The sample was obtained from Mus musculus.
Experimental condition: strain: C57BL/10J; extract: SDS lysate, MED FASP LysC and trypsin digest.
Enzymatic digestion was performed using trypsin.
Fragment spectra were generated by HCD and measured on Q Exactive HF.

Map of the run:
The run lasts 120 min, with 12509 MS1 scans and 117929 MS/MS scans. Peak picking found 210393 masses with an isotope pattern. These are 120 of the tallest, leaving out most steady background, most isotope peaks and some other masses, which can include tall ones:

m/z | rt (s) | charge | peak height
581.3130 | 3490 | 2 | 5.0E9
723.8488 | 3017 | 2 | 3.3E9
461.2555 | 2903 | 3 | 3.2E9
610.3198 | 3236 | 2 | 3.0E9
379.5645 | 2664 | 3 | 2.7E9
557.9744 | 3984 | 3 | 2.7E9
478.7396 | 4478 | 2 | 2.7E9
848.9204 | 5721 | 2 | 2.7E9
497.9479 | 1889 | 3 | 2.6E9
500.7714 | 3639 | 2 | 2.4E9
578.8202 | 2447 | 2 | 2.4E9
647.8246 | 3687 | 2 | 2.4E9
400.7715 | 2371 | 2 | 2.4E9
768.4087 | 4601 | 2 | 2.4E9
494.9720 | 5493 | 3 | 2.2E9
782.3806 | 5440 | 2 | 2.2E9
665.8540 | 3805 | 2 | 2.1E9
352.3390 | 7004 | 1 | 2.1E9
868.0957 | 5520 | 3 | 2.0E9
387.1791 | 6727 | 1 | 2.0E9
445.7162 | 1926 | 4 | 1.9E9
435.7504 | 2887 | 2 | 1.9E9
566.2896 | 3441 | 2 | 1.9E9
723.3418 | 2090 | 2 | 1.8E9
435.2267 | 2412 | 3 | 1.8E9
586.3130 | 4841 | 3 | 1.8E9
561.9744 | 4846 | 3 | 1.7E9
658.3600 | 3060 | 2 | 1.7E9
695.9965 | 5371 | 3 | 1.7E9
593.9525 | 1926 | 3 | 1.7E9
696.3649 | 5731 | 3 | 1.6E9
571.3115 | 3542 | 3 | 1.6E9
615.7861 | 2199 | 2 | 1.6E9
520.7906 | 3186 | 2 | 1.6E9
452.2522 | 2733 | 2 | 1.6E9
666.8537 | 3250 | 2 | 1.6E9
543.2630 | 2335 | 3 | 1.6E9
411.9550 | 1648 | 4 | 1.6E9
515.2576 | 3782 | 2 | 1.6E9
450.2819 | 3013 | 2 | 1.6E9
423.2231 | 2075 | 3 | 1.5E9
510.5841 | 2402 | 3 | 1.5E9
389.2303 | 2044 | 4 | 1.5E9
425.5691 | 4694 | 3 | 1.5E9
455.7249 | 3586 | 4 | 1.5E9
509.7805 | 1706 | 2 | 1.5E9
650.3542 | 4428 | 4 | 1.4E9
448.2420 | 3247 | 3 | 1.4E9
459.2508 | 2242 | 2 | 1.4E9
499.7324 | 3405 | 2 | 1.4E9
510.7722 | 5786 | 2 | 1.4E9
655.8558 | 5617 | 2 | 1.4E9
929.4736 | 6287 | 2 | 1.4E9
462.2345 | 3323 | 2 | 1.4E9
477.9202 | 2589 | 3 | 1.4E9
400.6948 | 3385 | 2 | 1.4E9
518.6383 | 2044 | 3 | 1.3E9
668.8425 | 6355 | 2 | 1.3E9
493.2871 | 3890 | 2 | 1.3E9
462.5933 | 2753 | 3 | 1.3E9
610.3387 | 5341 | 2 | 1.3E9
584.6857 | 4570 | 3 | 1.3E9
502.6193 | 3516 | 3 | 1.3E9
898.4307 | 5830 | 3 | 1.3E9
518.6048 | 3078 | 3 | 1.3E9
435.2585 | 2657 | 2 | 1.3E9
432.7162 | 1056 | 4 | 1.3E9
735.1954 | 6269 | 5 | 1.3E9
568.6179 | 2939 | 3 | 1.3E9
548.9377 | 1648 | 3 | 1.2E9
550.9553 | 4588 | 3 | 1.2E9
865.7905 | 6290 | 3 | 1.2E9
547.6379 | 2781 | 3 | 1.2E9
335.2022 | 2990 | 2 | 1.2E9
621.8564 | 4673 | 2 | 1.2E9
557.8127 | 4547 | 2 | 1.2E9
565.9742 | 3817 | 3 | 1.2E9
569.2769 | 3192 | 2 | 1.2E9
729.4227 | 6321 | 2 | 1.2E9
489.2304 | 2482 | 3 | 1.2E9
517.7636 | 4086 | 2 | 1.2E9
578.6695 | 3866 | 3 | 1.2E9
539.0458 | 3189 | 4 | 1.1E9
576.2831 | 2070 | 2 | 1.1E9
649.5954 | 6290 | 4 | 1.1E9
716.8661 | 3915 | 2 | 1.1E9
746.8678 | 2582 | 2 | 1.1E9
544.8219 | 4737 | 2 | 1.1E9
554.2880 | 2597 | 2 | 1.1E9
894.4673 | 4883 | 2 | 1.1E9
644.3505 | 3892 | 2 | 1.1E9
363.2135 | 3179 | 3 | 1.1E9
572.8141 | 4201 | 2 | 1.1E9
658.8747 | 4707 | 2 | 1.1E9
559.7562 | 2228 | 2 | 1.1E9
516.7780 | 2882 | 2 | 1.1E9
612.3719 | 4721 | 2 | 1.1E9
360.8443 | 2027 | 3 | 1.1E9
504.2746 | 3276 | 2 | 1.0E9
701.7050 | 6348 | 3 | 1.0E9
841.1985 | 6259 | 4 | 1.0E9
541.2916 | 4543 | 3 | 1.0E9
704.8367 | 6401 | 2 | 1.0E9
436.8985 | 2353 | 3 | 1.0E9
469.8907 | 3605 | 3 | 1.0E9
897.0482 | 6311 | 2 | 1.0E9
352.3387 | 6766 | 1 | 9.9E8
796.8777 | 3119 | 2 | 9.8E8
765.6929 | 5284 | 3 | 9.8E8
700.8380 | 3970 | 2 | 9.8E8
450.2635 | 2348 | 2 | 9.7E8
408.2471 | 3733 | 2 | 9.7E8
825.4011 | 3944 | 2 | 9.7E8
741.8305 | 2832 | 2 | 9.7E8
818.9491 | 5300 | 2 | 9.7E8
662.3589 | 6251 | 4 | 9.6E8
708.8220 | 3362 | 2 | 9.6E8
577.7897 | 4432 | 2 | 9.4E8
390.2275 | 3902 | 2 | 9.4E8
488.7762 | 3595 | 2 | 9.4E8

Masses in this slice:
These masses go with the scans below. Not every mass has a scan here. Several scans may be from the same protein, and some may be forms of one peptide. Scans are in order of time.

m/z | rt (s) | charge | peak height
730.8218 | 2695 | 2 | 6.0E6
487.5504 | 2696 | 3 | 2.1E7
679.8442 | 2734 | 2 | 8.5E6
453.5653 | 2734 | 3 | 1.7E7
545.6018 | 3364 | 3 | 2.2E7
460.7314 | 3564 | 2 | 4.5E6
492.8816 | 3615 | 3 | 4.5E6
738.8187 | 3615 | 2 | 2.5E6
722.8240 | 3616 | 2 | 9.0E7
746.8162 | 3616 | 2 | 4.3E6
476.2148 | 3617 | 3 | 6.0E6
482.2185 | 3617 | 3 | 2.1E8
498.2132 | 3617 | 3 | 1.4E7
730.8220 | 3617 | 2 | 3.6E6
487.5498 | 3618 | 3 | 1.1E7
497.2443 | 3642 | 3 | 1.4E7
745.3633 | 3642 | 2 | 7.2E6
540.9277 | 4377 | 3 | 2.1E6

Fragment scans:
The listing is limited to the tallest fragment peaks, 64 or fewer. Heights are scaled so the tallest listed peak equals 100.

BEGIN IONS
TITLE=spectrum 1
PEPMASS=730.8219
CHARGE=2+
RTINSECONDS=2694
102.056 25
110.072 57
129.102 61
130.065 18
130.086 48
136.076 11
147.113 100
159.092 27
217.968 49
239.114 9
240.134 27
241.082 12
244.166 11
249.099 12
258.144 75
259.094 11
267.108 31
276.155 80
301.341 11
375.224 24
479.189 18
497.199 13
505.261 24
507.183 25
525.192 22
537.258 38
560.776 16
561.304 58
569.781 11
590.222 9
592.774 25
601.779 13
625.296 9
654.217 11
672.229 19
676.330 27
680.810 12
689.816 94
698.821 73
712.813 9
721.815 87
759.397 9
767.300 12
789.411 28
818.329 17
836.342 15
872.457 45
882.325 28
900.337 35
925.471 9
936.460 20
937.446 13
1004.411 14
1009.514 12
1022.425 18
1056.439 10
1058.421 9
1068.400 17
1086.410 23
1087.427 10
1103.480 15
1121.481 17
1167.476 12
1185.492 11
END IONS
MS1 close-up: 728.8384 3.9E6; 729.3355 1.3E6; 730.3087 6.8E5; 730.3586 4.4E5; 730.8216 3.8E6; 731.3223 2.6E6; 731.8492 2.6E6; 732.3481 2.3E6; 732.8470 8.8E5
Match: EEEHM[+15.9949]IDWVEK, 99%
Protein: ATP synthase peripheral stalk subunit b, mitochondrial (Atp5pb, Q9CQQ7)
Peak assignments: 147.113 -> y1, 721.815 -> precursor-H2O²⁺, 276.155 -> y2, 258.144 -> y2-H2O, 698.821 -> precursor-CH4SO²⁺, 129.102 -> y1-H2O, 561.304 -> y4, 110.072 -> immonium H, 130.086 -> y1-NH3, 872.457 -> y7-CH4SO, 537.258 -> y8²⁺, 900.337 -> b7, 267.108 -> int. EH, 882.325 -> b7-H2O, 789.411 -> y6, 676.330 -> y5, 159.092 -> immonium W, 102.056 -> a1, 592.774 -> y9-H2O²⁺, 507.183 -> b4-H2O, 505.261 -> y8-CH4SO²⁺, 375.224 -> y3, 1086.410 -> b8, 525.192 -> b4, 936.460 -> y7, 672.229 -> b5, 1022.425 -> b8-CH4SO, 1068.400 -> b8-H2O, 836.342 -> b7-CH4SO, 601.779 -> y9²⁺, 497.199 -> a4, 241.082 -> b2-H2O, 1167.476 -> b9-H2O, 249.099 -> int. EH-H2O, 767.300 -> b6-H2O, 1009.514 -> y8-CH4SO, 654.217 -> b5-H2O, 1185.492 -> b9, 569.781 -> y9-CH4SO²⁺, 259.094 -> b2, 1058.421 -> a8, 239.114 -> int. EH-CO

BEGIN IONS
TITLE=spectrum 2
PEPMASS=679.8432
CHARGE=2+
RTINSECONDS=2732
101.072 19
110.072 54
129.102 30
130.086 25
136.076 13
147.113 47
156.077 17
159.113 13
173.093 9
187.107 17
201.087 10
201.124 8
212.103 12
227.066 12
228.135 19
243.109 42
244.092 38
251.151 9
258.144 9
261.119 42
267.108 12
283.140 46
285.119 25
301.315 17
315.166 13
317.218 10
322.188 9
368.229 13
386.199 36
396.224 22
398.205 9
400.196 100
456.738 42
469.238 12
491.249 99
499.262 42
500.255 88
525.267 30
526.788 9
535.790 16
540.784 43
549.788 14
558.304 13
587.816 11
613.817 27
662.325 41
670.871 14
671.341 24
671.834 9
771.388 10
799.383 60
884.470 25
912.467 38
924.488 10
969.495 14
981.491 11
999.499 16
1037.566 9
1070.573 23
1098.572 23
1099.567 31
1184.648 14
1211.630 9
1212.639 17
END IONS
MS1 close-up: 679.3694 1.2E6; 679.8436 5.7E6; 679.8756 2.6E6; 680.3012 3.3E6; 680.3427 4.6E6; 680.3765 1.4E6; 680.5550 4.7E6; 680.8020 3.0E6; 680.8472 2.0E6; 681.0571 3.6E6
Match: NRLDYHISVQN, 99%
Protein: ATP synthase peripheral stalk subunit b, mitochondrial (Atp5pb, Q9CQQ7)
Peak assignments: 400.196 -> b6²⁺, 491.249 -> b8-H2O²⁺, 500.255 -> b8²⁺, 799.383 -> b6, 110.072 -> immonium H, 540.784 -> b9-H2O²⁺, 261.119 -> y2, 456.738 -> b7²⁺, 243.109 -> y2-H2O, 499.262 -> b4, 662.325 -> b5, 244.092 -> y2-NH3, 912.467 -> b7, 613.817 -> b10²⁺, 884.470 -> a7, 1070.573 -> a9, 1098.572 -> b9, 101.072 -> immonium Q, 228.135 -> int. VQ, 187.107 -> int. SV, 999.499 -> b8, 549.788 -> b9²⁺, 159.113 -> int. SV-CO, 136.076 -> immonium Y, 315.166 -> int. SVQ, 981.491 -> b8-H2O, 771.388 -> a6, 251.151 -> int. HI, 201.124 -> int. IS

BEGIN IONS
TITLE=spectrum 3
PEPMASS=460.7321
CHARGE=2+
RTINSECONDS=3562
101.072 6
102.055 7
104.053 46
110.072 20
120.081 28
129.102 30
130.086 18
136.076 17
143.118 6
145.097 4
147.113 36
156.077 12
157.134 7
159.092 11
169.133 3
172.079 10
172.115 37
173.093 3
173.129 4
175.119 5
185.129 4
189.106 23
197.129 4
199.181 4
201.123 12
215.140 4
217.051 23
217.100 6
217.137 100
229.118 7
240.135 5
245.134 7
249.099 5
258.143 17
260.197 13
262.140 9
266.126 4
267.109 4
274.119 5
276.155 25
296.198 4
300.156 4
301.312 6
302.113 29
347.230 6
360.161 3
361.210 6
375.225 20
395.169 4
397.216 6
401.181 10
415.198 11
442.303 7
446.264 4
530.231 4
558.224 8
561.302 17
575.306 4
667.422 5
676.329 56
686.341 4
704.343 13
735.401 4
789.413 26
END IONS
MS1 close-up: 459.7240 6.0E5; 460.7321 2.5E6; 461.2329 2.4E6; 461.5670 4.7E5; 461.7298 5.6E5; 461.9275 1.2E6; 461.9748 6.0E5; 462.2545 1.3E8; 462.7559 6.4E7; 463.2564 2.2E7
Against scan 1, the neutral mass is about 540.18 Da lighter. Recurring here: that scan's y1, y2, y3, y4, y5 and y6. Shifted by that mass: scan 1's b7 to 360.161 (b3 here).
Match: MIDWVEK, 99%
Protein: ATP synthase peripheral stalk subunit b, mitochondrial (Atp5pb, Q9CQQ7)
Peak assignments: 217.137 -> a2, 676.329 -> y5, 104.053 -> immonium M, 147.113 -> y1, 129.102 -> y1-H2O, 302.113 -> int. DW, 789.413 -> y6, 276.155 -> y2, 375.225 -> y3, 130.086 -> y1-NH3, 258.143 -> y2-H2O, 561.302 -> y4, 201.123 -> int. ID-CO, 415.198 -> int. IDW, 159.092 -> immonium W, 401.181 -> int. DWV, 229.118 -> int. ID, 245.134 -> b2, 102.055 -> immonium E, 274.119 -> int. DW-CO, 360.161 -> b3

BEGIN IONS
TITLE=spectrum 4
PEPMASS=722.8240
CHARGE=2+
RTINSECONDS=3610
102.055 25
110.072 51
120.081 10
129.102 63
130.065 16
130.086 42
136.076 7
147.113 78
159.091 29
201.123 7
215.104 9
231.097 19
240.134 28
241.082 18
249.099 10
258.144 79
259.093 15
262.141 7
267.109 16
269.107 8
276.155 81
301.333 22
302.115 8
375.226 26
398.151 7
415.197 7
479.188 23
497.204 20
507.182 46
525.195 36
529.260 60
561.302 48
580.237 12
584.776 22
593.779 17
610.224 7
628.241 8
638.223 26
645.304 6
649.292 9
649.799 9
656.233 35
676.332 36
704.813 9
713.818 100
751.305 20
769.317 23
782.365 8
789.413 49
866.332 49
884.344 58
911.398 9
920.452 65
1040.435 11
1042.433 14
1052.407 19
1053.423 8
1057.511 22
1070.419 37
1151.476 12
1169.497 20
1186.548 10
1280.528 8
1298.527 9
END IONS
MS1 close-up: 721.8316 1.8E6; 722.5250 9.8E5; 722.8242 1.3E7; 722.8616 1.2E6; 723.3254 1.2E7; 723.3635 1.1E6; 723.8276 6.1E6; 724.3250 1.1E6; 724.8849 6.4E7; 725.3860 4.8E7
Compared with scan 1, this peptide measures about 16.00 Da lighter. The peaks in common include that scan's b2, b4, y1, y2, y3, y4, y5 and y6. Moved by the same mass: that scan's b5 to 656.233, b7 to 884.344, b8 to 1070.419, b9 to 1169.497, y7 to 920.452.
Match: EEEHMIDWVEK, 99%
Protein: ATP synthase peripheral stalk subunit b, mitochondrial (Atp5pb, Q9CQQ7)
Peak assignments: 713.818 -> precursor-H2O²⁺, 276.155 -> y2, 258.144 -> y2-H2O, 147.113 -> y1, 920.452 -> y7, 129.102 -> y1-H2O, 529.260 -> y8²⁺, 884.344 -> b7, 110.072 -> immonium H, 866.332 -> b7-H2O, 789.413 -> y6, 561.302 -> y4, 507.182 -> b4-H2O, 130.086 -> y1-NH3, 1070.419 -> b8, 676.332 -> y5, 525.195 -> b4, 656.233 -> b5, 159.091 -> immonium W, 375.226 -> y3, 638.223 -> b5-H2O, 102.055 -> a1, 769.317 -> b6, 584.776 -> y9-H2O²⁺, 1057.511 -> y8, 751.305 -> b6-H2O, 1169.497 -> b9, 231.097 -> a2, 1052.407 -> b8-H2O, 241.082 -> b2-H2O, 593.779 -> y9²⁺, 267.109 -> int. EH, 259.093 -> b2, 1042.433 -> a8, 1151.476 -> b9-H2O, 249.099 -> int. EH-H2O, 1186.548 -> y9, 1298.527 -> b10, 649.799 -> y10-H2O²⁺ M+1, 649.292 -> y10-H2O²⁺, 269.107 -> int. HM, 628.241 -> a5, 1280.528 -> b10-H2O, 302.115 -> int. DW, 398.151 -> int. EHM, 415.197 -> int. IDW

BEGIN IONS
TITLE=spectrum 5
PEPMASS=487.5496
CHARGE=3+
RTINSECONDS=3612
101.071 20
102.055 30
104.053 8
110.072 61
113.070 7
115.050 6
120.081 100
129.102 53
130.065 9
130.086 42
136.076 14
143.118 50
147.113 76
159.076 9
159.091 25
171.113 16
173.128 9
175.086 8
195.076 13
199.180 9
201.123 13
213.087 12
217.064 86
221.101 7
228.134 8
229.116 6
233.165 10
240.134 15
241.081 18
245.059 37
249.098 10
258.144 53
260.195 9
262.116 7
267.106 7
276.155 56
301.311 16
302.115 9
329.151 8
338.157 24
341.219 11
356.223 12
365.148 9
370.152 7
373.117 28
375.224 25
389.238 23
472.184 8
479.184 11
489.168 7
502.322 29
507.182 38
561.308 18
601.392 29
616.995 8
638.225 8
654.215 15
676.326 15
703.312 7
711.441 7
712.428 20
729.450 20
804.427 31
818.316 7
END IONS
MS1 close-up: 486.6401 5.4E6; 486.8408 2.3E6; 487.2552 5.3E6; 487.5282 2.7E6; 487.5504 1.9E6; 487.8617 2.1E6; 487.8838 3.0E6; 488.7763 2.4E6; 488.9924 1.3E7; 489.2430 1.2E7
Same neutral mass as scan 1, at another charge, but 15 min later. Shared peaks include that scan's y1, y2, y3, y4 and y5.
Match: EEEHM[+15.9949]IDWVEK, 99%
Protein: ATP synthase peripheral stalk subunit b, mitochondrial (Atp5pb, Q9CQQ7)
Peak assignments: 147.113 -> y1, 110.072 -> immonium H, 276.155 -> y2, 129.102 -> y1-H2O, 258.144 -> y2-H2O, 130.086 -> y1-NH3, 507.182 -> b4-H2O, 102.055 -> a1, 375.224 -> y3, 159.091 -> immonium W, 561.308 -> y4, 241.081 -> b2-H2O, 654.215 -> b5-H2O, 676.326 -> y5, 104.053 -> immonium M

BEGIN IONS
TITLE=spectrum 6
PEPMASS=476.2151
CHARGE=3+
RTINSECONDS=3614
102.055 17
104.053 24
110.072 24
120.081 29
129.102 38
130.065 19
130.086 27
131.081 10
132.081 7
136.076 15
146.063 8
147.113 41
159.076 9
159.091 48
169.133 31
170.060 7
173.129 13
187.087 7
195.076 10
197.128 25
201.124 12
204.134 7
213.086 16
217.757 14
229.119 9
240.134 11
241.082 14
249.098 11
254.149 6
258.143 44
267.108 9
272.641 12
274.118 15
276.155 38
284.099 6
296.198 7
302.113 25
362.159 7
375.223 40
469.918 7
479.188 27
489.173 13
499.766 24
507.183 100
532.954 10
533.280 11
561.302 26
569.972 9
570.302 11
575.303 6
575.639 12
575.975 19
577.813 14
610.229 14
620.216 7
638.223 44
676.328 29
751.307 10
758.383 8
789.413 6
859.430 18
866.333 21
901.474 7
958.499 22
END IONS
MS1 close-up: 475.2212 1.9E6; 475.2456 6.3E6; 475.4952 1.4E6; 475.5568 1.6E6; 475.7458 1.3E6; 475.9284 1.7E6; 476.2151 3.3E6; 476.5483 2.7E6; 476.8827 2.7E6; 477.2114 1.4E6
Match: EEE[-18.0106]HMIDWVEK, 40%; or EE[-18.0106]EHMIDWVEK, 25%; or E[-18.0106]EEHMIDWVEK, 25%
These differ only in where the modification sits.
Protein: ATP synthase peripheral stalk subunit b, mitochondrial (Atp5pb, Q9CQQ7)
Peak assignments, assuming the first: 507.183 -> b4, 159.091 -> immonium W, 638.223 -> b5, 258.143 -> y2-H2O, 147.113 -> y1, 375.223 -> y3, 129.102 -> y1-H2O, 276.155 -> y2, 676.328 -> y5, 479.188 -> a4, 130.086 -> y1-NH3, 561.302 -> y4, 302.113 -> int. DW, 104.053 -> immonium M, 110.072 -> immonium H, 866.333 -> b7, 102.055 -> a1, 274.118 -> int. DW-CO, 610.229 -> a5, 241.082 -> b2-H2O, 489.173 -> b4-H2O, 201.124 -> int. ID-CO, 272.641 -> y4-NH3²⁺, 249.098 -> int. E[-18.0106]H, 751.307 -> b6, 229.119 -> int. ID, 620.216 -> b5-H2O, 789.413 -> y6

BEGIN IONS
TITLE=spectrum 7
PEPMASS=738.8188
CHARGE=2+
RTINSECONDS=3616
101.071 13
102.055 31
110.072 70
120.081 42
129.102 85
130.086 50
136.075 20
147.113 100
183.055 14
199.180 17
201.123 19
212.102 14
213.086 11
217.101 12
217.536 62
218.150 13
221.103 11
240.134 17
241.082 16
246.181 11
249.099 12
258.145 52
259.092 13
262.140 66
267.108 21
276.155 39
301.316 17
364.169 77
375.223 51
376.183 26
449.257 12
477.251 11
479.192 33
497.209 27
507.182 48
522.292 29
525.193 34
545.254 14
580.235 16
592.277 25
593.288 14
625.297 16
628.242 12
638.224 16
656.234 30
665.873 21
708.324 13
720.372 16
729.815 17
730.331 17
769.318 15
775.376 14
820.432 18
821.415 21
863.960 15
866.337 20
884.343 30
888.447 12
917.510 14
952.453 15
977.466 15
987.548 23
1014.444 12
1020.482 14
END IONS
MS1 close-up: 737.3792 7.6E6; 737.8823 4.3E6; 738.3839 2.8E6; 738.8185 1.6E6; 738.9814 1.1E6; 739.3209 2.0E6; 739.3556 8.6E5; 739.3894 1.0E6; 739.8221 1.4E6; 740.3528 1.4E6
Relative to scan 4, this peptide measures about 31.99 Da heavier. Shared peaks include scan 4's b2, b4, b5, b6, b7, y1, y2 and y3. Shifted by that mass, divided by the ion's charge: that scan's y4 to 593.288, y5 to 708.324, y7 to 952.453, y8²⁺ to 545.254.
Match: EEEHMIDW[+31.9898]VEK, 90%
Protein: ATP synthase peripheral stalk subunit b, mitochondrial (Atp5pb, Q9CQQ7)
Peak assignments: 147.113 -> y1, 129.102 -> y1-H2O, 110.072 -> immonium H, 258.145 -> y2-H2O, 375.223 -> y3, 130.086 -> y1-NH3, 507.182 -> b4-H2O, 276.155 -> y2, 525.193 -> b4, 102.055 -> a1, 884.343 -> b7, 656.234 -> b5, 267.108 -> int. EH, 866.337 -> b7-H2O, 729.815 -> precursor-H2O²⁺, 638.224 -> b5-H2O, 241.082 -> b2-H2O, 952.453 -> y7, 769.318 -> b6, 545.254 -> y8²⁺, 593.288 -> y4, 708.324 -> y5, 259.092 -> b2, 628.242 -> a5, 249.099 -> int. EH-H2O

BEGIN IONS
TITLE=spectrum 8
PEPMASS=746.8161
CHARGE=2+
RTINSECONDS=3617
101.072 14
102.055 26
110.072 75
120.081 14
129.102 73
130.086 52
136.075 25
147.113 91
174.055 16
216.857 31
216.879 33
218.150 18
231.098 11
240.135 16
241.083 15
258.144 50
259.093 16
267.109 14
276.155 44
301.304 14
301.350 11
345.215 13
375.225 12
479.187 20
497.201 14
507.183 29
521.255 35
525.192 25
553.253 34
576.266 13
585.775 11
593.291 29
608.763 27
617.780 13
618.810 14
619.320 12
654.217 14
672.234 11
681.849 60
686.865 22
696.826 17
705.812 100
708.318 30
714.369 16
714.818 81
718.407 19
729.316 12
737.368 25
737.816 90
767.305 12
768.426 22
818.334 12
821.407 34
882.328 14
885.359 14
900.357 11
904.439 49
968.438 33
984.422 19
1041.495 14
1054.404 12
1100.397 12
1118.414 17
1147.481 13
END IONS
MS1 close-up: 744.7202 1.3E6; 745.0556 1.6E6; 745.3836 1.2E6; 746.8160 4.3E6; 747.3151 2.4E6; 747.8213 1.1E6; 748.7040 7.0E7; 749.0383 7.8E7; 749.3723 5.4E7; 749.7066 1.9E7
Against scan 7, this peptide measures about 15.99 Da heavier. Recurring here: that scan's b2, b4, y1, y2, y3, y4 and y5. Shifted by that mass, divided by the ion's charge: that scan's b5 to 672.234, b7 to 900.357, y7 to 968.438, y8²⁺ to 553.253.
Match: EEEHM[+15.9949]IDW[+31.9898]VEK, 90%
Protein: ATP synthase peripheral stalk subunit b, mitochondrial (Atp5pb, Q9CQQ7)
Peak assignments: 147.113 -> y1, 737.816 -> precursor-H2O²⁺, 714.818 -> precursor-CH4SO²⁺, 110.072 -> immonium H, 129.102 -> y1-H2O, 130.086 -> y1-NH3, 258.144 -> y2-H2O, 904.439 -> y7-CH4SO, 276.155 -> y2, 521.255 -> y8-CH4SO²⁺, 821.407 -> y6, 553.253 -> y8²⁺, 968.438 -> y7, 708.318 -> y5, 507.183 -> b4-H2O, 593.291 -> y4, 608.763 -> y9-H2O²⁺, 102.055 -> a1, 525.192 -> b4, 1118.414 -> b8, 259.093 -> b2, 241.083 -> b2-H2O, 1041.495 -> y8-CH4SO, 267.109 -> int. EH, 654.217 -> b5-H2O, 497.201 -> a4, 882.328 -> b7-H2O, 576.266 -> y4-NH3, 617.780 -> y9²⁺, 375.225 -> y3, 1100.397 -> b8-H2O, 767.305 -> b6-H2O, 231.098 -> a2, 900.357 -> b7, 672.234 -> b5, 585.775 -> y9-CH4SO²⁺

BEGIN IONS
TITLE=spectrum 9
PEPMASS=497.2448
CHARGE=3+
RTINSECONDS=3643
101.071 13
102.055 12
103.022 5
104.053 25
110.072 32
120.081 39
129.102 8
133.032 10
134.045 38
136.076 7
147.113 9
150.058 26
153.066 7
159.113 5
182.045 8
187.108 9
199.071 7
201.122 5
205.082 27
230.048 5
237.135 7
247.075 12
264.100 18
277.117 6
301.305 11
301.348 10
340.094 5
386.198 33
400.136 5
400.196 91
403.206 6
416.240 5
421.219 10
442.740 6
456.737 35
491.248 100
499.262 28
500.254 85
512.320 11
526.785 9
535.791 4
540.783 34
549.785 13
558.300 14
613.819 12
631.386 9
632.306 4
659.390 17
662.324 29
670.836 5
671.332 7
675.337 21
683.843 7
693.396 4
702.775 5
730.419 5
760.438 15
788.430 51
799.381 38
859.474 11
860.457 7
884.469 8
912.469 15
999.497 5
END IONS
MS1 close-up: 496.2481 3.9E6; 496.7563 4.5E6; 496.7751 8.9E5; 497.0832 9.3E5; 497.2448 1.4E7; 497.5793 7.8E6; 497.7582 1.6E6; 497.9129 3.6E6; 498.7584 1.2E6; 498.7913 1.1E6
Relative to scan 2, this peptide measures about 131.04 Da heavier. The peaks in common include that scan's b6, b6²⁺, b7, b7²⁺, b8, b8²⁺, b9²⁺ and b10²⁺.
Match: NRLDYHISVQNM, 99%
Protein: ATP synthase peripheral stalk subunit b, mitochondrial (Atp5pb, Q9CQQ7)
Peak assignments: 491.248 -> precursor-H2O³⁺, 400.196 -> b6²⁺, 500.254 -> b8²⁺, 799.381 -> b6, 456.737 -> b7²⁺, 540.783 -> b9-H2O²⁺, 110.072 -> immonium H, 662.324 -> b5, 499.262 -> b4, 150.058 -> y1, 104.053 -> immonium M, 264.100 -> y2, 912.469 -> b7, 549.785 -> b9²⁺, 101.071 -> immonium Q, 247.075 -> y2-NH3, 613.819 -> b10²⁺, 187.108 -> int. SV, 884.469 -> a7, 136.076 -> immonium Y, 671.332 -> b11²⁺ M+1, 999.497 -> b8, 159.113 -> int. SV-CO, 670.836 -> b11²⁺, 201.122 -> int. IS

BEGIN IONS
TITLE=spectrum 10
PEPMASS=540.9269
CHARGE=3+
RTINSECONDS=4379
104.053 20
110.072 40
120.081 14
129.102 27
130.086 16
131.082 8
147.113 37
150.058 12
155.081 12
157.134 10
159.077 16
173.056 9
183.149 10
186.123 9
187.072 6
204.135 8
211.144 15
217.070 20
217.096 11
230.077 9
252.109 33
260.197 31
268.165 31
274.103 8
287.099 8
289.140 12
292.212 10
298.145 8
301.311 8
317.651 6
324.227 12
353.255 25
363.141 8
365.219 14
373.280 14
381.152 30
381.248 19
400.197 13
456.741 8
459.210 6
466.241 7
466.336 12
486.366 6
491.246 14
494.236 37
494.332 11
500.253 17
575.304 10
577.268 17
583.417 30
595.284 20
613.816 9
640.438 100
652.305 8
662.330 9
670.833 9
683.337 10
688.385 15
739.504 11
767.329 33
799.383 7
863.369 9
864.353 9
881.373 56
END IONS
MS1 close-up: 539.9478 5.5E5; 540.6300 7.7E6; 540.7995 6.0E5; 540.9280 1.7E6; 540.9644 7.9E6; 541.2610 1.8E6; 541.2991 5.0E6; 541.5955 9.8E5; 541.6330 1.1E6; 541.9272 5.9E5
Relative to scan 9, this peptide measures about 131.05 Da heavier. Recurring here: that scan's b5, b6, b6²⁺, b7²⁺, b8²⁺, b10²⁺, b11²⁺ and y1.
Match: NRLDYHISVQNMM, 75%
Protein: ATP synthase peripheral stalk subunit b, mitochondrial (Atp5pb, Q9CQQ7), if the peptide is right
Peak assignments: 110.072 -> immonium H, 104.053 -> immonium M, 500.253 -> b8²⁺, 491.246 -> b8-H2O²⁺, 400.197 -> b6²⁺, 150.058 -> y1, 613.816 -> b10²⁺, 662.330 -> b5, 670.833 -> b11²⁺, 456.741 -> b7²⁺, 799.383 -> b6

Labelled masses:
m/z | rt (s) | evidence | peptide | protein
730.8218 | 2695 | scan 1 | EEEHM[+15.9949]IDWVEK | Atp5pb
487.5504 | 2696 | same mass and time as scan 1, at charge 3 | EEEHM[+15.9949]IDWVEK | Atp5pb
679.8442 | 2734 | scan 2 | NRLDYHISVQN | Atp5pb
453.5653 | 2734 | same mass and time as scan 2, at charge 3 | NRLDYHISVQN | Atp5pb
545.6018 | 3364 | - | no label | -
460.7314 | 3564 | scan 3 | MIDWVEK | Atp5pb
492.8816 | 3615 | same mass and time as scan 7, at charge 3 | EEEHMIDW[+31.9898]VEK | Atp5pb
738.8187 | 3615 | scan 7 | EEEHMIDW[+31.9898]VEK | Atp5pb
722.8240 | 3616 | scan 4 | EEEHMIDWVEK | Atp5pb
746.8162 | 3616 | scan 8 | EEEHM[+15.9949]IDW[+31.9898]VEK | Atp5pb
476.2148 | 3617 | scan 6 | EEE[-18.0106]HMIDWVEK (site uncertain) | Atp5pb
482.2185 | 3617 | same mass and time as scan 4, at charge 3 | EEEHMIDWVEK | Atp5pb
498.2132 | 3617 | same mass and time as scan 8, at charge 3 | EEEHM[+15.9949]IDW[+31.9898]VEK | Atp5pb
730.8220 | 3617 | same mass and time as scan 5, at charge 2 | EEEHM[+15.9949]IDWVEK | Atp5pb
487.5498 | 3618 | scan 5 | EEEHM[+15.9949]IDWVEK | Atp5pb
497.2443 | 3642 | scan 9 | NRLDYHISVQNM | Atp5pb
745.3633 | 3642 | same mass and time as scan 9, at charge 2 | NRLDYHISVQNM | Atp5pb
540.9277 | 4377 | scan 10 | NRLDYHISVQNMM (uncertain) | Atp5pb, if the peptide is right

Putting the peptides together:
- Scans 1, 2, 3, 4, 5, 6, 7, 8 and 9: 4 peptides of ATP synthase peripheral stalk subunit b, mitochondrial (Atp5pb, Q9CQQ7). These scans cover residues 195-206 and 211-221 of its 256 residues. Scan 10 may belong here too.